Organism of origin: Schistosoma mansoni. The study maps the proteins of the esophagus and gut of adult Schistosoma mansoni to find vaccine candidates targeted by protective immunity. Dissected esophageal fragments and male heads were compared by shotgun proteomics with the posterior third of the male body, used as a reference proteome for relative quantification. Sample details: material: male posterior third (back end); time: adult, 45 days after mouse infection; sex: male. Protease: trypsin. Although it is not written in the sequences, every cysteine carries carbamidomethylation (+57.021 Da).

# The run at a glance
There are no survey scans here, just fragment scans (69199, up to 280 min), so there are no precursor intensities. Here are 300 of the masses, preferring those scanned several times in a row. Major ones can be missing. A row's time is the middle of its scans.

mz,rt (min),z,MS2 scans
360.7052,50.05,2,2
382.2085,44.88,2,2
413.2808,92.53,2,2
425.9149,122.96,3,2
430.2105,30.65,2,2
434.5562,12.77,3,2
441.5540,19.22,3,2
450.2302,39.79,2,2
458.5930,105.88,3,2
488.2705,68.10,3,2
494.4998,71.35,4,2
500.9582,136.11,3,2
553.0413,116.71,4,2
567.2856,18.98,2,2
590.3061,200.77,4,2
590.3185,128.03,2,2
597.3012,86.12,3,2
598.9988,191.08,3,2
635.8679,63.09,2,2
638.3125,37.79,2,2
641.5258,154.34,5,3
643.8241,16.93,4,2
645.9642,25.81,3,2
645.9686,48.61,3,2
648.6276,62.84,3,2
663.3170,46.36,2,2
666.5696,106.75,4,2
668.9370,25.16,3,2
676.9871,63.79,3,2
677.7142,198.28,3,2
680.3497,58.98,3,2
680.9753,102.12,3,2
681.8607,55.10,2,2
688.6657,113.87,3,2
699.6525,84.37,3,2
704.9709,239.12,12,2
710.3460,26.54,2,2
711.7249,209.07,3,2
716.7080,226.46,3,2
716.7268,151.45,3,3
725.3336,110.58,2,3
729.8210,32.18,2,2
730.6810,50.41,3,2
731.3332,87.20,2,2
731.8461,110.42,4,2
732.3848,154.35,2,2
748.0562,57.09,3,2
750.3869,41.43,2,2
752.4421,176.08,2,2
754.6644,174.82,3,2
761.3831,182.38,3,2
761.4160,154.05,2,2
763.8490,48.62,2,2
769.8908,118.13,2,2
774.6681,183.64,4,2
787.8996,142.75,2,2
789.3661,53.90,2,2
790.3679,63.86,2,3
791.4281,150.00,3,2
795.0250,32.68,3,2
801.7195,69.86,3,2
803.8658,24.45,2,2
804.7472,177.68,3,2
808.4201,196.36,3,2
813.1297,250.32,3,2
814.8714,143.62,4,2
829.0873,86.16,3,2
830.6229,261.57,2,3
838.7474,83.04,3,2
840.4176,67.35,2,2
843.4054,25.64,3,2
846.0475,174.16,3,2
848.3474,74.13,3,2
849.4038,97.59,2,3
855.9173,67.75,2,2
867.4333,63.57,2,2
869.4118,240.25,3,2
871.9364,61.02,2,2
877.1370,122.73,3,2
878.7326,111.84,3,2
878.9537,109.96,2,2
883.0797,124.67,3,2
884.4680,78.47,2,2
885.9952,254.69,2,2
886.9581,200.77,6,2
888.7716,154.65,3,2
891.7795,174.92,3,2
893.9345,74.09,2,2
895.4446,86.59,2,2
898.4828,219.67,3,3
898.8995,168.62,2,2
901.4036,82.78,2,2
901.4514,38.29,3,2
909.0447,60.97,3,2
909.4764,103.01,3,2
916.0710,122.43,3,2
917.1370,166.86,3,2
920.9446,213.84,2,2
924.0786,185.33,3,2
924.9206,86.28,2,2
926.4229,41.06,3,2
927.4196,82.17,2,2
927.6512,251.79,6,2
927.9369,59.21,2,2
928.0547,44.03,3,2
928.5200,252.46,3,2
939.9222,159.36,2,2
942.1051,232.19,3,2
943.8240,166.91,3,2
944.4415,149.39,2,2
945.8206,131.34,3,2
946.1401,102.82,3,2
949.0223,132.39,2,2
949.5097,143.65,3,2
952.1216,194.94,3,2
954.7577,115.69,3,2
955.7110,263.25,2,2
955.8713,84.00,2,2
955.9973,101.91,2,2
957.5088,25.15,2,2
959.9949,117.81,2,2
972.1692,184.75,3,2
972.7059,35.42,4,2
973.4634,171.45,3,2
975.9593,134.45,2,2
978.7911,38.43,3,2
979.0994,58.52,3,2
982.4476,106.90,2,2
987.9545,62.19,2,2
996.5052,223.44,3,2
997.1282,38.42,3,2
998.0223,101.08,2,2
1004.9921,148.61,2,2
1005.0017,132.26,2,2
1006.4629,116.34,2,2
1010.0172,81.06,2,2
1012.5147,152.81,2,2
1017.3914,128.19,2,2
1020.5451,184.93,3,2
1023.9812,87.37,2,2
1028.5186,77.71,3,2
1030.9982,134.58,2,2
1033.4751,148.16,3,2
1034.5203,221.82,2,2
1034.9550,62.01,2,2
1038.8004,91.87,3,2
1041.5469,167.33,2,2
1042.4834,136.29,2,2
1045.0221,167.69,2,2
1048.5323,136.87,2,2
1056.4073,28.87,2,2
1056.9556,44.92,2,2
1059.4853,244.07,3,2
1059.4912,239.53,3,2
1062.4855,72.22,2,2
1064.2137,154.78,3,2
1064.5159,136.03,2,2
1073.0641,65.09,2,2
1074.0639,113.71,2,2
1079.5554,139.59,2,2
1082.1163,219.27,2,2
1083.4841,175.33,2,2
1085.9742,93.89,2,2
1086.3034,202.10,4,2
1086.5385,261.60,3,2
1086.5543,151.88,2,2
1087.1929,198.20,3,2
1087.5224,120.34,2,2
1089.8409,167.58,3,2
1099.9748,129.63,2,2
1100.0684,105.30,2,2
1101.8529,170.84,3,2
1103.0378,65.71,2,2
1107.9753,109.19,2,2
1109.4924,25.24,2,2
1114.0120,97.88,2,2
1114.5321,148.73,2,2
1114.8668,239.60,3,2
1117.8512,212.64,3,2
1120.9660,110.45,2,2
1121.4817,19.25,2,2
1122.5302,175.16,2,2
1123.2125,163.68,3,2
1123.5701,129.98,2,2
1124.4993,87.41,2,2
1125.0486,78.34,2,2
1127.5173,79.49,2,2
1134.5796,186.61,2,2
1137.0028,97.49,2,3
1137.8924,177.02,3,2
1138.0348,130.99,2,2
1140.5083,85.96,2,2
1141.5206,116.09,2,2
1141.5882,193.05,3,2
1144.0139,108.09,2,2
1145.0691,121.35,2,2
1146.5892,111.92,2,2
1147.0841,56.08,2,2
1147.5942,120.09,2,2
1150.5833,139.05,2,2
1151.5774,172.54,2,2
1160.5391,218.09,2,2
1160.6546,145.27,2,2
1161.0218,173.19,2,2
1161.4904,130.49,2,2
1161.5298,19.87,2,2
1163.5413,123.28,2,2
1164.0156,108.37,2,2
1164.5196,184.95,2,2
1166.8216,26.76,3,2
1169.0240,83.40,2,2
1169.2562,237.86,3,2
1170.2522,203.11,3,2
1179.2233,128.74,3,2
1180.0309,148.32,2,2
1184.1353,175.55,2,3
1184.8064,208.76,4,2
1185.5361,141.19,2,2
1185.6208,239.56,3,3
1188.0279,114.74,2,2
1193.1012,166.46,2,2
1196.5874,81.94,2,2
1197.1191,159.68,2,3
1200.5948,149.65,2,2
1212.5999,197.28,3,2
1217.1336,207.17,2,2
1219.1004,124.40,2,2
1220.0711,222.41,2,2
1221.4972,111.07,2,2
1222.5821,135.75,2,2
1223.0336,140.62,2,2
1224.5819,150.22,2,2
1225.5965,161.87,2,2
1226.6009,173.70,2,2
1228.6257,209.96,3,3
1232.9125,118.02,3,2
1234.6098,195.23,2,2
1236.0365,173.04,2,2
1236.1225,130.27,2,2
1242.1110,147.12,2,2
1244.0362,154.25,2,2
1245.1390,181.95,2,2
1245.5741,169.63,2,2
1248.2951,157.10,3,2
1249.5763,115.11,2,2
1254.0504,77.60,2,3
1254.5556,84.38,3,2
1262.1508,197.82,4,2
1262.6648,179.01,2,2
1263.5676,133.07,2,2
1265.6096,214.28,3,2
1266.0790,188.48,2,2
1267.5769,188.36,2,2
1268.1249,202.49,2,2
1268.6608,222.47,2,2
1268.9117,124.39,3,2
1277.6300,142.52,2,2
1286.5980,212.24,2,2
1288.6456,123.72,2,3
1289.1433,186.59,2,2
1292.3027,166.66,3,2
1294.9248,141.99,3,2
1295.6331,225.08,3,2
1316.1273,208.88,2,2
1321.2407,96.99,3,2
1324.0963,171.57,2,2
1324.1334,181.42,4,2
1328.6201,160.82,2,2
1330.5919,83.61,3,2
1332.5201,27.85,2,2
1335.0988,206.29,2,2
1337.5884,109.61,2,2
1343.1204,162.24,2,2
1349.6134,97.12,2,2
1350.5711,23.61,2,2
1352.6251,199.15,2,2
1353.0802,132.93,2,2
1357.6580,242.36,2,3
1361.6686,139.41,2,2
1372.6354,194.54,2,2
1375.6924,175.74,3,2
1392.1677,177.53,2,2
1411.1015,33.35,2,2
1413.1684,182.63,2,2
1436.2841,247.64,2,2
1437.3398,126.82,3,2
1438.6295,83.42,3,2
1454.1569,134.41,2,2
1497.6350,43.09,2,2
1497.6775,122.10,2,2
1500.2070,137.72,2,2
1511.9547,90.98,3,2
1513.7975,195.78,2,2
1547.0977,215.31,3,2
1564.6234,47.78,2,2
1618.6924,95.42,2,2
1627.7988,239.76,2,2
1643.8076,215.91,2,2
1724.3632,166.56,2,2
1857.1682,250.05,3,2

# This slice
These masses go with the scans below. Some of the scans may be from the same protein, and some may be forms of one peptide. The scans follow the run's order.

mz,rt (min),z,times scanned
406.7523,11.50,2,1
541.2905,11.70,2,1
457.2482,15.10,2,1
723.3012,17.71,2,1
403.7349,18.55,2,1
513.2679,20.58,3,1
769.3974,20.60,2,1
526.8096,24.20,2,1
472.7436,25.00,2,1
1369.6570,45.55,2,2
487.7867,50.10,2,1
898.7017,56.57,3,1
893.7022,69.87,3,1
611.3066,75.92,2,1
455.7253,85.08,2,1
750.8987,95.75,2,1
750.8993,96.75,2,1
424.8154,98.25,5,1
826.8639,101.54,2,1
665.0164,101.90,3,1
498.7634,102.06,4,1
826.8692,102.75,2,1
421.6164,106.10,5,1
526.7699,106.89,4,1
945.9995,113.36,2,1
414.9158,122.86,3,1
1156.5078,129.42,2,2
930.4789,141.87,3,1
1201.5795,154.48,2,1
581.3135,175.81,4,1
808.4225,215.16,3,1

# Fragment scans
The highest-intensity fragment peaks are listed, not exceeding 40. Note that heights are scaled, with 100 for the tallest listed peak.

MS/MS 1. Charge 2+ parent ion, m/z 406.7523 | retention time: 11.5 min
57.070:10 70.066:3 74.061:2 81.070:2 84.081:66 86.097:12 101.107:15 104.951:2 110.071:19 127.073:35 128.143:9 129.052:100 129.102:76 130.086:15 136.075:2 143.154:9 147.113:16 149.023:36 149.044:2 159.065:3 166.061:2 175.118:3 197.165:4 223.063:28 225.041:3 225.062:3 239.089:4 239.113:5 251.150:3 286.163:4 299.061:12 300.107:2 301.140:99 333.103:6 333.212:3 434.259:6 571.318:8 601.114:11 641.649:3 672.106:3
Matched peaks:
147.113,y(1) +K
333.212,y(3) +SV
434.259,y(4) +T
571.318,y(5) +H
286.163,y(5)²⁺
129.102,y(1)-H2O
130.086,y(1)-NH3
101.107,a(1)
74.061,imm. T
84.081,imm. K-NH3
86.097,imm. L/I
110.071,imm. H
Proposed peptides:
1. KIHTSVK - highly likely, 95%
From: dihydropyrimidinase (A0A3Q0KI64)

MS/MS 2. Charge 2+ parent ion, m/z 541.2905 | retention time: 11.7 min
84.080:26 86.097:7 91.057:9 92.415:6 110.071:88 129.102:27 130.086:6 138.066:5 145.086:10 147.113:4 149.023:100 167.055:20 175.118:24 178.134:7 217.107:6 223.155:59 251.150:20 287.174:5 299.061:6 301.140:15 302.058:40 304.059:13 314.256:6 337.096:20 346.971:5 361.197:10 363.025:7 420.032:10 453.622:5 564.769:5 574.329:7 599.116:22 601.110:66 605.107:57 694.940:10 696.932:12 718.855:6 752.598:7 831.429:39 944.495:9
Matched peaks:
175.118,y(1) +R
574.329,y(5)
831.429,y(7) +QE
251.150,b(2) +HI
361.197,b(3)-H2O
223.155,a(2)
84.080,imm. K-NH3
86.097,imm. L/I
110.071,imm. H
Proposed peptides:
1. HIQEEAAKR - highly likely, 90%
From: threonine--tRNA ligase (A0A5K4F761)

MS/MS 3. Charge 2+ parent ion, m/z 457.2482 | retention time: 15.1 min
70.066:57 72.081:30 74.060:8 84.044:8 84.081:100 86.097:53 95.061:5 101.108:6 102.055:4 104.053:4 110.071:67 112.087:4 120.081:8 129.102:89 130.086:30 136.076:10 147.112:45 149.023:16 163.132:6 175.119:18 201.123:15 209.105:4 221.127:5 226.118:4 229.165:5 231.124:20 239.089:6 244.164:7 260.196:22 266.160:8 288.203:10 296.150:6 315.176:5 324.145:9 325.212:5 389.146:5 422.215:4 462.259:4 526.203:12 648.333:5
Matched peaks:
147.112,y(1) +K
260.196,y(2) +I
462.259,y(4) +SD
648.333,y(5) +W
266.160,b(2) +KH
129.102,y(1)-H2O
130.086,y(1)-NH3
101.108,a(1)
389.146,internal WSD
526.203,internal HWSD
84.081,imm. K-NH3
86.097,imm. L/I
110.071,imm. H
Proposed peptides:
1. KHWSDIK - almost certain, 98%
From: Cytochrome C1, putative (G4LZ24)

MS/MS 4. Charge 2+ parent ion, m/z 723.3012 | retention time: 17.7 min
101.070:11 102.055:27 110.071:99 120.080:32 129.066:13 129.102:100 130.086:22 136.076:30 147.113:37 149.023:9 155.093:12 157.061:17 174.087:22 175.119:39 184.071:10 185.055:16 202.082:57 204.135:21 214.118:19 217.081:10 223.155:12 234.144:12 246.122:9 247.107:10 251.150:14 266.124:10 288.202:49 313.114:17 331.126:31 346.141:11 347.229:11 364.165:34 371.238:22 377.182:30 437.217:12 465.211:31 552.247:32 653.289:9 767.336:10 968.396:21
Matched peaks:
147.113,y(1) +K
204.135,y(2) +G
364.165,y(3) +C
465.211,y(4) +T
552.247,y(5) +S
653.289,y(6) +T
767.336,y(7) +N
968.396,y(9) +SN
202.082,b(2) +NS
331.126,b(3) +E
129.102,y(1)-H2O
130.086,y(1)-NH3
184.071,b(2)-H2O
185.055,b(2)-NH3
313.114,b(3)-H2O
174.087,a(2)
217.081,internal SE
102.055,imm. E
120.080,imm. F
Proposed peptides:
1. NSEFSNNTSTCGK - almost certain, 99%
From: dihydropyrimidinase (A0A3Q0KI64)

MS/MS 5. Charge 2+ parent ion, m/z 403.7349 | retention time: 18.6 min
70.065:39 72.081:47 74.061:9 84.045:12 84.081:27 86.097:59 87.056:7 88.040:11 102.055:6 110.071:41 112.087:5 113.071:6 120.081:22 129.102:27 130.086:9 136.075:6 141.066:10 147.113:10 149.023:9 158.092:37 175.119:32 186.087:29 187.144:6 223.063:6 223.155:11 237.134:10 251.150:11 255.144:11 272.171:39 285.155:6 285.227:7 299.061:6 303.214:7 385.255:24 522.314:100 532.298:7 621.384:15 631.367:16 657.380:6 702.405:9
Matched peaks:
175.119,y(1) +R
272.171,y(2) +P
385.255,y(3) +I
522.314,y(4) +H
621.384,y(5) +V
186.087,b(2) +NA
285.155,b(3) +V
255.144,y(2)-NH3
87.056,a(1)
158.092,a(2)
223.155,internal HI-CO
237.134,internal VH
251.150,internal HI
70.065,imm. P
72.081,imm. V
86.097,imm. L/I
110.071,imm. H
112.087,imm. R-NH3
Proposed peptides:
1. NAVHIPR - almost certain, 99%
From: dihydropyrimidinase (A0A3Q0KI64)

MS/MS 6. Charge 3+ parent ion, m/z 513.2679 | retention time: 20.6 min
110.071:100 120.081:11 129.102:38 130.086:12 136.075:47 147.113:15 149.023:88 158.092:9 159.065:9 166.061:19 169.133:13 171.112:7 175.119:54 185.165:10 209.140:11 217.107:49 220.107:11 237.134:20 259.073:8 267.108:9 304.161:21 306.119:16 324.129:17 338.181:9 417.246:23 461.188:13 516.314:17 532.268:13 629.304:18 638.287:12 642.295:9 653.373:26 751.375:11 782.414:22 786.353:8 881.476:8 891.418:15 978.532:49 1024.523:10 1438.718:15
Matched peaks:
175.119,y(1) +R
304.161,y(2) +E
417.246,y(3) +I
516.314,y(4) +V
653.373,y(5) +H
782.414,y(6) +E
881.476,y(7) +V
978.532,y(8) +P
1438.718,y(12)
237.134,b(2) +VH
158.092,y(1)-NH3
209.140,a(2)
267.108,internal EH
306.119,internal HGE-H2O
324.129,internal HGE
461.188,internal HGEH
110.071,imm. H
Proposed peptides:
1. VHGEHPVEHVIER - almost certain, 99%
From: threonine--tRNA ligase (A0A5K4F761)

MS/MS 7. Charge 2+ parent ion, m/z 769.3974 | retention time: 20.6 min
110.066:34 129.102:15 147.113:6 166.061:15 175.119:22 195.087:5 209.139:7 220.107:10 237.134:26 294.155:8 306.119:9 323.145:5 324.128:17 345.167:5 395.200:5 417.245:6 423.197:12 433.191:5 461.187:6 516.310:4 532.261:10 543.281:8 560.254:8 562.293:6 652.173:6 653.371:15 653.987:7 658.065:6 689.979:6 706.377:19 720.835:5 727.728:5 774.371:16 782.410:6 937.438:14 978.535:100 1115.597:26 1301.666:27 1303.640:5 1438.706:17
The same neutral mass as scan 6, in a different charge state and at about the same time. Recurring here: scan 6's b(2), y(1), y(3), y(4), y(5), y(6), y(8) and y(12).
Matched peaks:
175.119,y(1) +R
417.245,y(3) +IE
516.310,y(4) +V
653.371,y(5) +H
782.410,y(6) +E
978.535,y(8) +PV
1115.597,y(9) +H
1301.666,y(11) +GE
1438.706,y(12) +H
237.134,b(2) +VH
294.155,b(3) +G
423.197,b(4) +E
560.254,b(5) +H
209.139,a(2)
395.200,a(4)
532.261,a(5)
195.087,internal HG
306.119,internal HGE-H2O
324.128,internal HGE
461.187,internal HGEH
562.293,internal PVEHV
Proposed peptides:
1. VHGEHPVEHVIER - almost certain, 99%
From: threonine--tRNA ligase (A0A5K4F761)

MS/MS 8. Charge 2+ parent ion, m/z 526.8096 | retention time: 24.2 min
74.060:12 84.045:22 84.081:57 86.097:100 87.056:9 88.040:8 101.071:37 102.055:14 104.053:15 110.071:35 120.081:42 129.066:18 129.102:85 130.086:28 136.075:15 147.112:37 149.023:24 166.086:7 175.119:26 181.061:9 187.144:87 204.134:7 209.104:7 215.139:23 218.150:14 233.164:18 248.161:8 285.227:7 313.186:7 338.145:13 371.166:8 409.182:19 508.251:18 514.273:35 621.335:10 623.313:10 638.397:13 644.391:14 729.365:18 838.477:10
Matched peaks:
147.112,y(1) +K
218.150,y(2) +A
638.397,y(6)
838.477,y(8) +AE
215.139,b(2) +TL
623.313,b(6)
129.102,y(1)-H2O
130.086,y(1)-NH3
74.060,a(1)
187.144,a(2)
338.145,internal AEH
409.182,internal AEHA
84.045,imm. E-H2O
84.081,imm. K-NH3
86.097,imm. L/I
102.055,imm. E
110.071,imm. H
Proposed peptides:
1. TLAEHAVIAK - almost certain, 99%
From: threonine--tRNA ligase (A0A5K4F761)

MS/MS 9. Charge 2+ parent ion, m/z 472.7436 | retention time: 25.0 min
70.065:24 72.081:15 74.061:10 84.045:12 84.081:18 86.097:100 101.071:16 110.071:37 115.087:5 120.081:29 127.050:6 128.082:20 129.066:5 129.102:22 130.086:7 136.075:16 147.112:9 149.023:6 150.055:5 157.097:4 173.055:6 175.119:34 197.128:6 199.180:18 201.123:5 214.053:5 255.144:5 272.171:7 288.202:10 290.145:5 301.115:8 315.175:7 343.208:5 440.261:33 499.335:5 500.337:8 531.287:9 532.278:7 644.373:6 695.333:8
Matched peaks:
175.119,y(1) +R
288.202,y(2) +I
531.287,y(4) +NE
644.373,y(5) +I
173.055,b(2) +GD
301.115,b(3) +Q
84.045,imm. E-H2O
86.097,imm. L/I
101.071,imm. Q
Proposed peptides:
1. GDQINEIR - almost certain, 99%
From: Trafficking protein particle complex subunit (G4VMI7)

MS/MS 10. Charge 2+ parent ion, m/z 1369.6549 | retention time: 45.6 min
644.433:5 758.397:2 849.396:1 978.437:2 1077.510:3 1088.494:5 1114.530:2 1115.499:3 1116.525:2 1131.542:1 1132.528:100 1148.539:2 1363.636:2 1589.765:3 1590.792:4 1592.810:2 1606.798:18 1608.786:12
Matched peaks: none made
Proposed peptides: no confident match

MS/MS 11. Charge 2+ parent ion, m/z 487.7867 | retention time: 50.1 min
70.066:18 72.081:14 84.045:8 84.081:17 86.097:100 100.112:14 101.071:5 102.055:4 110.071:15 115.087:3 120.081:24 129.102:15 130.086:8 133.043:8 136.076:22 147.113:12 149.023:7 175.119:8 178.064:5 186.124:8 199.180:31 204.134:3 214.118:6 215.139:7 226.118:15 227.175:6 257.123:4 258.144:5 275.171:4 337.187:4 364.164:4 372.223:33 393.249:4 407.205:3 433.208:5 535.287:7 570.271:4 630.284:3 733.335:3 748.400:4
Matched peaks:
147.113,y(1) +K
275.171,y(2) +Q
372.223,y(3) +P
535.287,y(4) +Y
748.400,y(6) +NV
227.175,b(2) +LI
129.102,y(1)-H2O
130.086,y(1)-NH3
258.144,y(2)-NH3
199.180,a(2)
186.124,internal NV-CO
214.118,internal NV
226.118,internal PQ
70.066,imm. P
72.081,imm. V
84.045,imm. Q-NH3
84.081,imm. K-NH3
86.097,imm. L/I
101.071,imm. Q
136.076,imm. Y
Proposed peptides:
1. LINVYPQK - almost certain, 99%
From: dihydropyrimidinase (A0A3Q0KI64)

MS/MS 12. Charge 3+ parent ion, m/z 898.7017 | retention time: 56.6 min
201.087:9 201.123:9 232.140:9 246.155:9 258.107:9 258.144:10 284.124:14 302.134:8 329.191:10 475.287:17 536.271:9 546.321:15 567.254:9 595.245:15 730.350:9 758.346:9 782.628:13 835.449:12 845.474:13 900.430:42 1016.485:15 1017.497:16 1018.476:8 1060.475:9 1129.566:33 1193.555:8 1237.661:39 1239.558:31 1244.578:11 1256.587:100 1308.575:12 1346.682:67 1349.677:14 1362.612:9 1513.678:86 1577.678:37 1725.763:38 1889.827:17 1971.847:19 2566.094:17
Matched peaks:
232.140,y(2) +GR
329.191,y(3) +P
1193.555,y(10)
1308.575,y(11) +D
1577.678,y(14) +GPD
258.107,b(3) +ADA
595.245,b(6) +AEH
1244.578,y(11)-CH4SO
1513.678,y(14)-CH4SO
1725.763,y(16)-CH4SO
567.254,a(6)
Proposed peptides:
1. ADAAEHM[+15.9949]YPDGPDDNGNM[+15.9949]FERPGR - highly likely, 90%
From: Cytochrome C1, putative (G4LZ24)

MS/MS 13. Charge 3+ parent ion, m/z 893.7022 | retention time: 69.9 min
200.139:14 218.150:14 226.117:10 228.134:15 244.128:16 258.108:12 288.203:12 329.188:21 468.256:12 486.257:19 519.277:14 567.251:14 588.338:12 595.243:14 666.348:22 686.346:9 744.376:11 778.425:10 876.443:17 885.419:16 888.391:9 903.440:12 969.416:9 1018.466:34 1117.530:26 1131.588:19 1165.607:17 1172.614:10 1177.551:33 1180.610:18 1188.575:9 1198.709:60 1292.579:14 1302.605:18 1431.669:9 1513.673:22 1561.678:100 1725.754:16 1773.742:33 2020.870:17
Matched peaks:
329.188,y(3) +PGR
1177.551,y(10)
1292.579,y(11) +D
1561.678,y(14) +GPD
1773.742,y(16) +PD
258.108,b(3) +ADA
595.243,b(6) +AEH
744.376,y(6)-NH3
567.251,a(6)
Proposed peptides:
1. ADAAEHM[+15.9949]YPDGPDDNGNMFERPGR isolated at M+1 - more likely than not, 65%
2. ADAAEHMYP[+15.9949]DGPDDNGNMFERPGR isolated at M+1 - less likely, 15%
3. ADAAEHMYPDGP[+15.9949]DDNGNMFERPGR isolated at M+1 - less likely, 5%
These differ only in where the modification sits.
From: Cytochrome C1, putative (G4LZ24)

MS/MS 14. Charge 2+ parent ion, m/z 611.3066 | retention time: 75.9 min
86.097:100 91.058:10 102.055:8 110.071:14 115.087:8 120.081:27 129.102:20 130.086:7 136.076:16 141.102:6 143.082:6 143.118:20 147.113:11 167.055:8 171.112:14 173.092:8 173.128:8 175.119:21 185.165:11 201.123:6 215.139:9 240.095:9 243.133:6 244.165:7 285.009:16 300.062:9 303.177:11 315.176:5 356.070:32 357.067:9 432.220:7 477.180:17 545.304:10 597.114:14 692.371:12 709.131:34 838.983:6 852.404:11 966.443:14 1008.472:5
Matched peaks:
175.119,y(1) +R
303.177,y(2) +Q
432.220,y(3) +E
545.304,y(4) +I
692.371,y(5) +F
852.404,y(6) +C
966.443,y(7) +N
143.082,b(2) +AA
115.087,a(2)
86.097,imm. L/I
102.055,imm. E
120.081,imm. F
Proposed peptides:
1. AALNCFIEQR - almost certain, 99%
From: dihydropyrimidinase (A0A3Q0KI64)

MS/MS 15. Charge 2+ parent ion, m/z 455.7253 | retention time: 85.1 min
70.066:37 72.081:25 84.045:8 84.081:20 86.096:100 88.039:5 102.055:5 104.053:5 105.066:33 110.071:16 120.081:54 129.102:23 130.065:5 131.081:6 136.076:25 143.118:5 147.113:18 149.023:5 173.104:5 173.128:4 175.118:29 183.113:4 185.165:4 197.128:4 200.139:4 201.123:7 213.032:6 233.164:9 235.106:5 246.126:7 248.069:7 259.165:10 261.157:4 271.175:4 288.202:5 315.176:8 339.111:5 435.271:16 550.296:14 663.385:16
Matched peaks:
175.118,y(1) +R
288.202,y(2) +L
435.271,y(3) +F
550.296,y(4) +D
663.385,y(5) +L
248.069,b(2) +SC
271.175,y(2)-NH3
233.164,internal FL-CO
261.157,internal FL
86.096,imm. L/I
88.039,imm. D
120.081,imm. F
Proposed peptides:
1. SCLDFLR - almost certain, 99%
From: threonine--tRNA ligase (A0A5K4F761)

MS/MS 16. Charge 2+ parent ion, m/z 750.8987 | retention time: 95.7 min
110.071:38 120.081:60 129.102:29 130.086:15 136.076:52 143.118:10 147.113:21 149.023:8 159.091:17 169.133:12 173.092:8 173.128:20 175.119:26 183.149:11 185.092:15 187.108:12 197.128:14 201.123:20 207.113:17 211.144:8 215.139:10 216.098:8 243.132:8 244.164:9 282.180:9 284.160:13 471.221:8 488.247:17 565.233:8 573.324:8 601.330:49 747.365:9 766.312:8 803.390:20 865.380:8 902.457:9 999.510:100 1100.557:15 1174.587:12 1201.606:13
Matched peaks:
175.119,y(1) +R
488.247,y(4) +PSE
601.330,y(5) +L
803.390,y(7) +SD
902.457,y(8) +V
999.510,y(9) +P
1100.557,y(10) +T
1201.606,y(11) +T
187.108,b(2) +VS
471.221,y(4)-NH3
282.180,b(3)-H2O
284.160,internal PVS
Proposed peptides:
1. VSLTTPVSDLPSER - almost certain, 99%
From: Putative rna and export factor binding protein (A0A3Q0KGX3)

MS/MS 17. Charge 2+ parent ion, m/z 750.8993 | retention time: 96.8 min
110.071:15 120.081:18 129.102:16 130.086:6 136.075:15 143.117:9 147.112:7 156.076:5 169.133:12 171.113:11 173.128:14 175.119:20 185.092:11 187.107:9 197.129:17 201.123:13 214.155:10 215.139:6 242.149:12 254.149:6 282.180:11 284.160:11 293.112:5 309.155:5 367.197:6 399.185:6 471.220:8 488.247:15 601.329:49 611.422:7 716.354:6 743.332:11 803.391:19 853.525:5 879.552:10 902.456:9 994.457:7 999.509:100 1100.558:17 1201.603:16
The same precursor as scan 16. The peaks in common include scan 16's y(1), y(4), y(5), y(7), y(8), y(9), y(10) and y(11).
Matched peaks:
175.119,y(1) +R
488.247,y(4) +PSE
601.329,y(5) +L
716.354,y(6) +D
803.391,y(7) +S
902.456,y(8) +V
999.509,y(9) +P
1100.558,y(10) +T
1201.603,y(11) +T
187.107,b(2) +VS
471.220,y(4)-NH3
282.180,b(3)-H2O
169.133,internal PV-CO
173.128,internal SL-CO
185.092,internal PS
197.129,internal PV
201.123,internal SL
215.139,internal LT
284.160,internal PVS
399.185,internal PVSD
Proposed peptides:
1. VSLTTPVSDLPSER - almost certain, 99%
From: Putative rna and export factor binding protein (A0A3Q0KGX3)

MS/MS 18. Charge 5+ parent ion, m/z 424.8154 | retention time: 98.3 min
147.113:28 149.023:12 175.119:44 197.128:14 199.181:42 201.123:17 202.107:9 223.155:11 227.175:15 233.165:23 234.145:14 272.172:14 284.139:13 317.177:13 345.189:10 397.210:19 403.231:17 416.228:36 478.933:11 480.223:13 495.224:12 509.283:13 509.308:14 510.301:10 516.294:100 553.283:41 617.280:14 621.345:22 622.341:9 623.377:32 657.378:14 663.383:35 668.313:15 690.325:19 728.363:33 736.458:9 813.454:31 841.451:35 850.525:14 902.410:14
Matched peaks:
175.119,y(1) +R
480.223,y(4) +ASM[+15.9949]
617.280,y(5) +H
510.301,b(4)
841.451,b(7) +HHG
345.189,y(3)-CH4SO
553.283,y(5)-CH4SO
668.313,y(6)-CH4SO
902.410,y(8)-CH4SO
813.454,a(7)
Proposed peptides:
1. LPWIHHGILSAYDHASM[+15.9949]R - highly likely, 90%
From: Cytochrome C1, putative (G4LZ24)

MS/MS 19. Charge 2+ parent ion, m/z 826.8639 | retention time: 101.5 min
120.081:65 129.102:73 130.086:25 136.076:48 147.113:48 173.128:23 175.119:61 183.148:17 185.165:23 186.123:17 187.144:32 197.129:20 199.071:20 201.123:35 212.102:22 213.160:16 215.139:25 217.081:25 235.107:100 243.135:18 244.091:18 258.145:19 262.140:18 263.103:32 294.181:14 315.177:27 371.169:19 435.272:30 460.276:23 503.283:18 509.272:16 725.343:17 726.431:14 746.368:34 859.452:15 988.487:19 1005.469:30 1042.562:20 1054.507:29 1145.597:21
Matched peaks:
147.113,y(1) +K
262.140,y(2) +D
503.283,y(4) +QL
746.368,y(6) +NE
859.452,y(7) +I
988.487,y(8) +E
263.103,b(2) +DF
129.102,y(1)-H2O
130.086,y(1)-NH3
235.107,a(2)
120.081,imm. F
Proposed peptides:
1. DFDTDAEINEQLDK - almost certain, 99%
From: Trafficking protein particle complex subunit (G4VMI7)

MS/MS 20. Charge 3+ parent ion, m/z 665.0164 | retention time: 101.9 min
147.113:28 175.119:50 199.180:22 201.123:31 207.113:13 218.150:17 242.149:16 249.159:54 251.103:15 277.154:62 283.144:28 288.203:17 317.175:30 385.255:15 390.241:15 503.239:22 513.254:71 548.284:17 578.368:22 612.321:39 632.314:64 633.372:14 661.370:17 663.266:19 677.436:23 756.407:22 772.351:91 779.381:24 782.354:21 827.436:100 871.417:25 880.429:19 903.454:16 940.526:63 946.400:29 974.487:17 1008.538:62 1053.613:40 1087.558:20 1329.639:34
Matched peaks:
175.119,y(1) +R
513.254,y(5)
612.321,y(6) +V
772.351,y(7) +C
871.417,y(8) +V
578.368,b(5)
677.436,b(6) +V
1008.538,b(9) +SED
199.180,a(2)
Proposed peptides:
1. LLTHLVSEDLVCVGSGHR isolated at M+1 - highly likely, 90%
From: dihydropyrimidinase (A0A3Q0KI64)

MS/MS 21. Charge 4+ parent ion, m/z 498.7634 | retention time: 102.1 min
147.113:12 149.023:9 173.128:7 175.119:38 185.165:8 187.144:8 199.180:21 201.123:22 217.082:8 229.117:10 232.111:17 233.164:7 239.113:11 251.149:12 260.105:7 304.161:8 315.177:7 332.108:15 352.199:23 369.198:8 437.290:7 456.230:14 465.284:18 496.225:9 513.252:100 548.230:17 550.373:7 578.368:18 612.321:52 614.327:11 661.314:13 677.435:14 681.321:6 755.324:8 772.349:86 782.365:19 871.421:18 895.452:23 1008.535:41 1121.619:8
Matched peaks:
175.119,y(1) +R
369.198,y(3) +GH
456.230,y(4) +S
513.252,y(5) +G
612.321,y(6) +V
772.349,y(7) +C
871.421,y(8) +V
465.284,b(4)
578.368,b(5) +L
677.435,b(6) +V
1008.535,b(9) +SED
1121.619,b(10) +L
496.225,y(5)-NH3
755.324,y(7)-NH3
199.180,a(2)
437.290,a(4)
550.373,a(5)
201.123,internal DL-CO
217.082,internal SE
229.117,internal DL
232.111,internal VC-CO
239.113,internal TH
251.149,internal HL
260.105,internal VC
332.108,internal SED
352.199,internal LTH
Proposed peptides:
1. LLTHLVSEDLVCVGSGHR - almost certain, 99%
From: dihydropyrimidinase (A0A3Q0KI64)

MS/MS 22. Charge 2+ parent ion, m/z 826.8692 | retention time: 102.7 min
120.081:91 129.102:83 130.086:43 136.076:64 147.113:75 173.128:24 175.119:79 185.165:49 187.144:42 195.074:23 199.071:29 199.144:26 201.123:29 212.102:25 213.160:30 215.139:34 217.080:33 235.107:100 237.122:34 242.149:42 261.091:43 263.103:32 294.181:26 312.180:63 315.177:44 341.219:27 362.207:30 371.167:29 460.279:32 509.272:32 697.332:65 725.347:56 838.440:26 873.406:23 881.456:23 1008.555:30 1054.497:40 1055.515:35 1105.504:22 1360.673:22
Matched peaks:
147.113,y(1) +K
263.103,b(2) +DF
129.102,y(1)-H2O
130.086,y(1)-NH3
235.107,a(2)
120.081,imm. F
Proposed peptides:
1. DFDTDAEINEQLDK - about even, 60%
From: Trafficking protein particle complex subunit (G4VMI7), if the peptide is right

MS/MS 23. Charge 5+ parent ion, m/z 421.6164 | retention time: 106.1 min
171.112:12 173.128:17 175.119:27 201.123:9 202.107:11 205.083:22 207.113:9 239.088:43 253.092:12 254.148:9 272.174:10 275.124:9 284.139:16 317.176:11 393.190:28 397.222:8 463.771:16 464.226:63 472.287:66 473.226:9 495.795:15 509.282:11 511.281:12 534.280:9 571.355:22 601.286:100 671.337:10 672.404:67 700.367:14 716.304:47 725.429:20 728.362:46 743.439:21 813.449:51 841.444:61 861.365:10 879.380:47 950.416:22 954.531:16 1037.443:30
Compared with scan 18, the neutral mass is about 15.99 Da lighter. Shared peaks include scan 18's b(7) and y(1). Shifted by that mass: scan 18's y(4) to 464.226, y(5) to 601.286.
Matched peaks:
175.119,y(1) +R
393.190,y(3) +SM
464.226,y(4) +A
601.286,y(5) +H
716.304,y(6) +D
879.380,y(7) +Y
950.416,y(8) +A
1037.443,y(9) +S
397.222,b(3) +LPW
841.444,b(7)
954.531,b(8) +I
861.365,y(7)-H2O
813.449,a(7)
171.112,internal GI
173.128,internal LS-CO
201.123,internal LS
253.092,internal DH
275.124,internal HH
284.139,internal PW
534.280,internal PWIH
671.337,internal PWIHH
728.362,internal PWIHHG
Proposed peptides:
1. LPWIHHGILSAYDHASMR - almost certain, 99%
From: Cytochrome C1, putative (G4LZ24)

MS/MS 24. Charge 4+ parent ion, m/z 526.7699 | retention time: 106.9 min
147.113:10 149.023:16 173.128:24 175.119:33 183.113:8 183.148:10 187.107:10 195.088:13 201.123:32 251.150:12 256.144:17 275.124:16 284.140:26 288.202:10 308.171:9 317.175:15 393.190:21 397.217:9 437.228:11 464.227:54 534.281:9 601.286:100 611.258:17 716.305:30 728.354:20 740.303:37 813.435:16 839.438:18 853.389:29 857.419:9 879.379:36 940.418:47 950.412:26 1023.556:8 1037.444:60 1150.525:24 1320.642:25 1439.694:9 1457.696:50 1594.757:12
Same neutral mass as scan 23, in a different charge state. The peaks in common include scan 23's y(1), y(3), y(4), y(5), y(6), y(7), y(8) and y(9).
Matched peaks:
175.119,y(1) +R
393.190,y(3) +SM
464.227,y(4) +A
601.286,y(5) +H
716.305,y(6) +D
879.379,y(7) +Y
950.412,y(8) +A
1037.444,y(9) +S
1150.525,y(10) +L
1320.642,y(12) +GI
1457.696,y(13) +H
1594.757,y(14) +H
397.217,b(3) +LPW
1439.694,y(13)-H2O
183.148,a(2)
173.128,internal LS-CO
183.113,internal LS-H2O
195.088,internal HG
201.123,internal LS
251.150,internal IH
256.144,internal PW-CO
275.124,internal HH
284.140,internal PW
308.171,internal HGI
437.228,internal WIH
534.281,internal PWIH
Proposed peptides:
1. LPWIHHGILSAYDHASMR - almost certain, 99%
From: Cytochrome C1, putative (G4LZ24)

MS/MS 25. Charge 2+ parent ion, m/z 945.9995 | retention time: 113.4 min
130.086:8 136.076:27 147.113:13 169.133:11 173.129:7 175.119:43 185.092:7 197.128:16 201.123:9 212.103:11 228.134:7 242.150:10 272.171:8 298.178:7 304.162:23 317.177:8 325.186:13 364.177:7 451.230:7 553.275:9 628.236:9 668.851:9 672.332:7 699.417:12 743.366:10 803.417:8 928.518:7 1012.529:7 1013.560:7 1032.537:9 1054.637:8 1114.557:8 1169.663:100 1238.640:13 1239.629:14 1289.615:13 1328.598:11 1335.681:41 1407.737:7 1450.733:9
Matched peaks:
175.119,y(1) +R
304.162,y(2) +E
672.332,y(6)
743.366,y(7) +A
1012.529,y(10) +GIV
1238.640,y(12) +PE
1335.681,y(13) +P
242.150,b(2) +QL
325.186,b(3)-H2O
1032.537,b(10)-NH3
228.134,internal VAG
Proposed peptides:
1. QLTVNPPEGIVAGPVDER - highly likely, 90%
From: Ubiquitin-conjugating enzyme E2 G2 (G4LWV8)

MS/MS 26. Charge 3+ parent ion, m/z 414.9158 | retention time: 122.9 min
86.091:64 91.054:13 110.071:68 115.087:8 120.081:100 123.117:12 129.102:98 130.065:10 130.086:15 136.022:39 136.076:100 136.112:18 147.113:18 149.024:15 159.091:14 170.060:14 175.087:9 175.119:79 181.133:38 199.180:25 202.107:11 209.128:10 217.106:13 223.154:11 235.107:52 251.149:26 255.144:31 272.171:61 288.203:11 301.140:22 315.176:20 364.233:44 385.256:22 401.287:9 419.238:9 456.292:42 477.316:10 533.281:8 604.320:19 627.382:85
Matched peaks:
175.119,y(1) +R
272.171,y(2) +P
385.256,y(3) +L
456.292,y(4) +A
364.233,b(3) +LLH
477.316,b(4) +L
255.144,y(2)-NH3
199.180,a(2)
223.154,internal LH-CO
235.107,internal YA
251.149,internal LH
110.071,imm. H
120.081,imm. F
136.076,imm. Y
Proposed peptides:
1. LLHLFYALPR - almost certain, 99%
From: Amidase domain-containing protein (A0A5K4FCC2)

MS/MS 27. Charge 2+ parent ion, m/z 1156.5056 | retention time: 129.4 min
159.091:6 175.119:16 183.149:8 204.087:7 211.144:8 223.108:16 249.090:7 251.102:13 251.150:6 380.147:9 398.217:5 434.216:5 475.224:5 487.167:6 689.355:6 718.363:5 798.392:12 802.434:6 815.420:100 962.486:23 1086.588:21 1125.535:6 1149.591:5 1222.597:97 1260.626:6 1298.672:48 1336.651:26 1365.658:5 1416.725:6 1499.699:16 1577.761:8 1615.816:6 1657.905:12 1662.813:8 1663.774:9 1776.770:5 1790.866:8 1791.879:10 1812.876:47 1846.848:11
Matched peaks:
175.119,y(1) +R
434.216,y(4) +GMA
718.363,y(8)
815.420,y(9) +P
962.486,y(10) +F
1125.535,y(11) +Y
1222.597,y(12) +P
1336.651,y(13) +N
1499.699,y(14) +Y
249.090,b(2) +TM[+15.9949]
798.392,y(9)-NH3
Proposed peptides:
1. TM[+15.9949]SEGQYYNPYFPGGGIGMAR - almost certain, 99%
From: Cytochrome C1, putative (G4LZ24)

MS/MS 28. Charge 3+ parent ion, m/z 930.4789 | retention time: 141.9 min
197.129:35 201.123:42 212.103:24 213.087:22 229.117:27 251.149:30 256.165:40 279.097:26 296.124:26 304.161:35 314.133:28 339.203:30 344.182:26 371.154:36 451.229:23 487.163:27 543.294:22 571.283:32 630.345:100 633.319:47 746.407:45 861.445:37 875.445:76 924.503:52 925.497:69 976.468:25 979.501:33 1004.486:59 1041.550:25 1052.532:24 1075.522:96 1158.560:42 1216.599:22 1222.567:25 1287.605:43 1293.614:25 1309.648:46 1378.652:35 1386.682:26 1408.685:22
Matched peaks: none made
Proposed peptides: no reliable match

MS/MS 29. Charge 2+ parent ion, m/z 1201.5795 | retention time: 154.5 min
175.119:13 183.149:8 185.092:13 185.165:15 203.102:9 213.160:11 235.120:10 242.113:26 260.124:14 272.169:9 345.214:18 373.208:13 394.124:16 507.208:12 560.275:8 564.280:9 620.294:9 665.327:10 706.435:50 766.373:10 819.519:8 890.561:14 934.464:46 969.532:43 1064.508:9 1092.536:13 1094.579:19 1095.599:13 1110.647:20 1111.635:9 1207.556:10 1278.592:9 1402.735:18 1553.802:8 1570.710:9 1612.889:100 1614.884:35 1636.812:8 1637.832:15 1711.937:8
Matched peaks:
564.280,y(5)
665.327,y(6) +T
766.373,y(7) +T
934.464,y(9) +PA
1092.536,y(11) +GT
1207.556,y(12) +D
1278.592,y(13) +A
1570.710,y(15) +EY
213.160,b(2) +VL
185.165,a(2)
394.124,internal YDD
507.208,internal LYDD
Proposed peptides:
1. VLYDDLIEYADGTPATTSQMAK - highly likely, 90%
From: Cytochrome C1, putative (G4LZ24)

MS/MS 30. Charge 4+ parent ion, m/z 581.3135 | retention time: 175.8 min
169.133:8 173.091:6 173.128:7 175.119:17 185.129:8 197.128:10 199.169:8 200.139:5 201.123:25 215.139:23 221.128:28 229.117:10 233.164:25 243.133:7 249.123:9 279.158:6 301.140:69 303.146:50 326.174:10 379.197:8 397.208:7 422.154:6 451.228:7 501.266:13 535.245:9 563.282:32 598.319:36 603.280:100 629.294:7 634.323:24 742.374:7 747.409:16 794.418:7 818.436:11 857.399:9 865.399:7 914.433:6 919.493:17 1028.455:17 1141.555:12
Matched peaks: none made
Proposed peptides: not identified

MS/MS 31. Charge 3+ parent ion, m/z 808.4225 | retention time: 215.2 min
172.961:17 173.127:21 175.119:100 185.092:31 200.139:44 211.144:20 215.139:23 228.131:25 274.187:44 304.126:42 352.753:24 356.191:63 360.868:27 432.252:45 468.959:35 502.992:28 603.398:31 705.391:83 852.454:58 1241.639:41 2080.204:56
Matched peaks:
175.119,y(1) +R
432.252,y(4) +GSL
705.391,y(7) +SSV
852.454,y(8) +F
1241.639,y(11) +FEL
228.131,b(2) +NL
356.191,b(3) +Q
200.139,a(2)
185.092,internal PS
215.139,internal TL
Proposed peptides:
1. NLQPSVTLDDVFELFSSVGSLR - highly likely, 90%
From: Putative rna and export factor binding protein (A0A3Q0KGX3)

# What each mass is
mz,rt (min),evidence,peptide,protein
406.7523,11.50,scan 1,KIHTSVK,dihydropyrimidinase (A0A3Q0KI64)
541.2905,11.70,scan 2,HIQEEAAKR,threonine--tRNA ligase (A0A5K4F761)
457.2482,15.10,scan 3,KHWSDIK,"Cytochrome C1, putative (G4LZ24)"
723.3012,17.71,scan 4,NSEFSNNTSTCGK,dihydropyrimidinase (A0A3Q0KI64)
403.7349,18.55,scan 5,NAVHIPR,dihydropyrimidinase (A0A3Q0KI64)
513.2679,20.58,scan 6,VHGEHPVEHVIER,threonine--tRNA ligase (A0A5K4F761)
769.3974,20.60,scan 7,VHGEHPVEHVIER,threonine--tRNA ligase (A0A5K4F761)
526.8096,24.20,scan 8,TLAEHAVIAK,threonine--tRNA ligase (A0A5K4F761)
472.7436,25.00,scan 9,GDQINEIR,Trafficking protein particle complex subunit (G4VMI7)
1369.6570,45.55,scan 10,unknown,-
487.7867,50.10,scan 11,LINVYPQK,dihydropyrimidinase (A0A3Q0KI64)
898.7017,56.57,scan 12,ADAAEHM[+15.9949]YPDGPDDNGNM[+15.9949]FERPGR,"Cytochrome C1, putative (G4LZ24)"
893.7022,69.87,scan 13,ADAAEHM[+15.9949]YPDGPDDNGNMFERPGR isolated at M+1 (site uncertain),"Cytochrome C1, putative (G4LZ24)"
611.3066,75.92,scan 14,AALNCFIEQR,dihydropyrimidinase (A0A3Q0KI64)
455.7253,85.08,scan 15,SCLDFLR,threonine--tRNA ligase (A0A5K4F761)
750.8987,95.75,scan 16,VSLTTPVSDLPSER,Putative rna and export factor binding protein (A0A3Q0KGX3)
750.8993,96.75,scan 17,VSLTTPVSDLPSER,Putative rna and export factor binding protein (A0A3Q0KGX3)
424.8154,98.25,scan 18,LPWIHHGILSAYDHASM[+15.9949]R,"Cytochrome C1, putative (G4LZ24)"
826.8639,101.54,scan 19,DFDTDAEINEQLDK,Trafficking protein particle complex subunit (G4VMI7)
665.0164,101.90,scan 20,LLTHLVSEDLVCVGSGHR isolated at M+1,dihydropyrimidinase (A0A3Q0KI64)
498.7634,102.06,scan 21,LLTHLVSEDLVCVGSGHR,dihydropyrimidinase (A0A3Q0KI64)
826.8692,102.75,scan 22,DFDTDAEINEQLDK (uncertain),"Trafficking protein particle complex subunit (G4VMI7), if the peptide is right"
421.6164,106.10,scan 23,LPWIHHGILSAYDHASMR,"Cytochrome C1, putative (G4LZ24)"
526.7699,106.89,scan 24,LPWIHHGILSAYDHASMR,"Cytochrome C1, putative (G4LZ24)"
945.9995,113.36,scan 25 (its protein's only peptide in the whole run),QLTVNPPEGIVAGPVDER,Ubiquitin-conjugating enzyme E2 G2 (G4LWV8) (rests on one peptide)
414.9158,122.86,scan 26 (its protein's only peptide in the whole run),LLHLFYALPR,Amidase domain-containing protein (A0A5K4FCC2) (rests on one peptide)
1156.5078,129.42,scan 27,TM[+15.9949]SEGQYYNPYFPGGGIGMAR,"Cytochrome C1, putative (G4LZ24)"
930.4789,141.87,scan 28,unknown,-
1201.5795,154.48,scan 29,VLYDDLIEYADGTPATTSQMAK,"Cytochrome C1, putative (G4LZ24)"
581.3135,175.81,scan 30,unknown,-
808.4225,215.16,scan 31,NLQPSVTLDDVFELFSSVGSLR,Putative rna and export factor binding protein (A0A3Q0KGX3)

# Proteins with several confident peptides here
- Scans 1, 4, 5, 11, 14, 20 and 21: 6 peptides of dihydropyrimidinase (A0A3Q0KI64). These scans cover residues 264-273, 334-351, 365-371, 409-416, 473-485 and 559-565 of its 581 residues.
- Scans 2, 6, 7, 8 and 15: 4 peptides of threonine--tRNA ligase (A0A5K4F761). These scans cover residues 80-89, 284-292, 449-455 and 697-709 of its 725 residues.
- Scans 3, 12, 13, 18, 23, 24, 27 and 29: 5 peptides of Cytochrome C1, putative (G4LZ24). These scans cover residues 60-77, 113-136, 192-234 and 275-281 of its 296 residues.
- Scans 9 and 19: 2 peptides of Trafficking protein particle complex subunit (G4VMI7). These scans cover residues 32-45 and 155-162 of its 177 residues. Scan 22 may belong here too.
- Scans 16, 17 and 31: 2 peptides of Putative rna and export factor binding protein (A0A3Q0KGX3). These scans cover residues 184-205 and 244-257 of its 328 residues.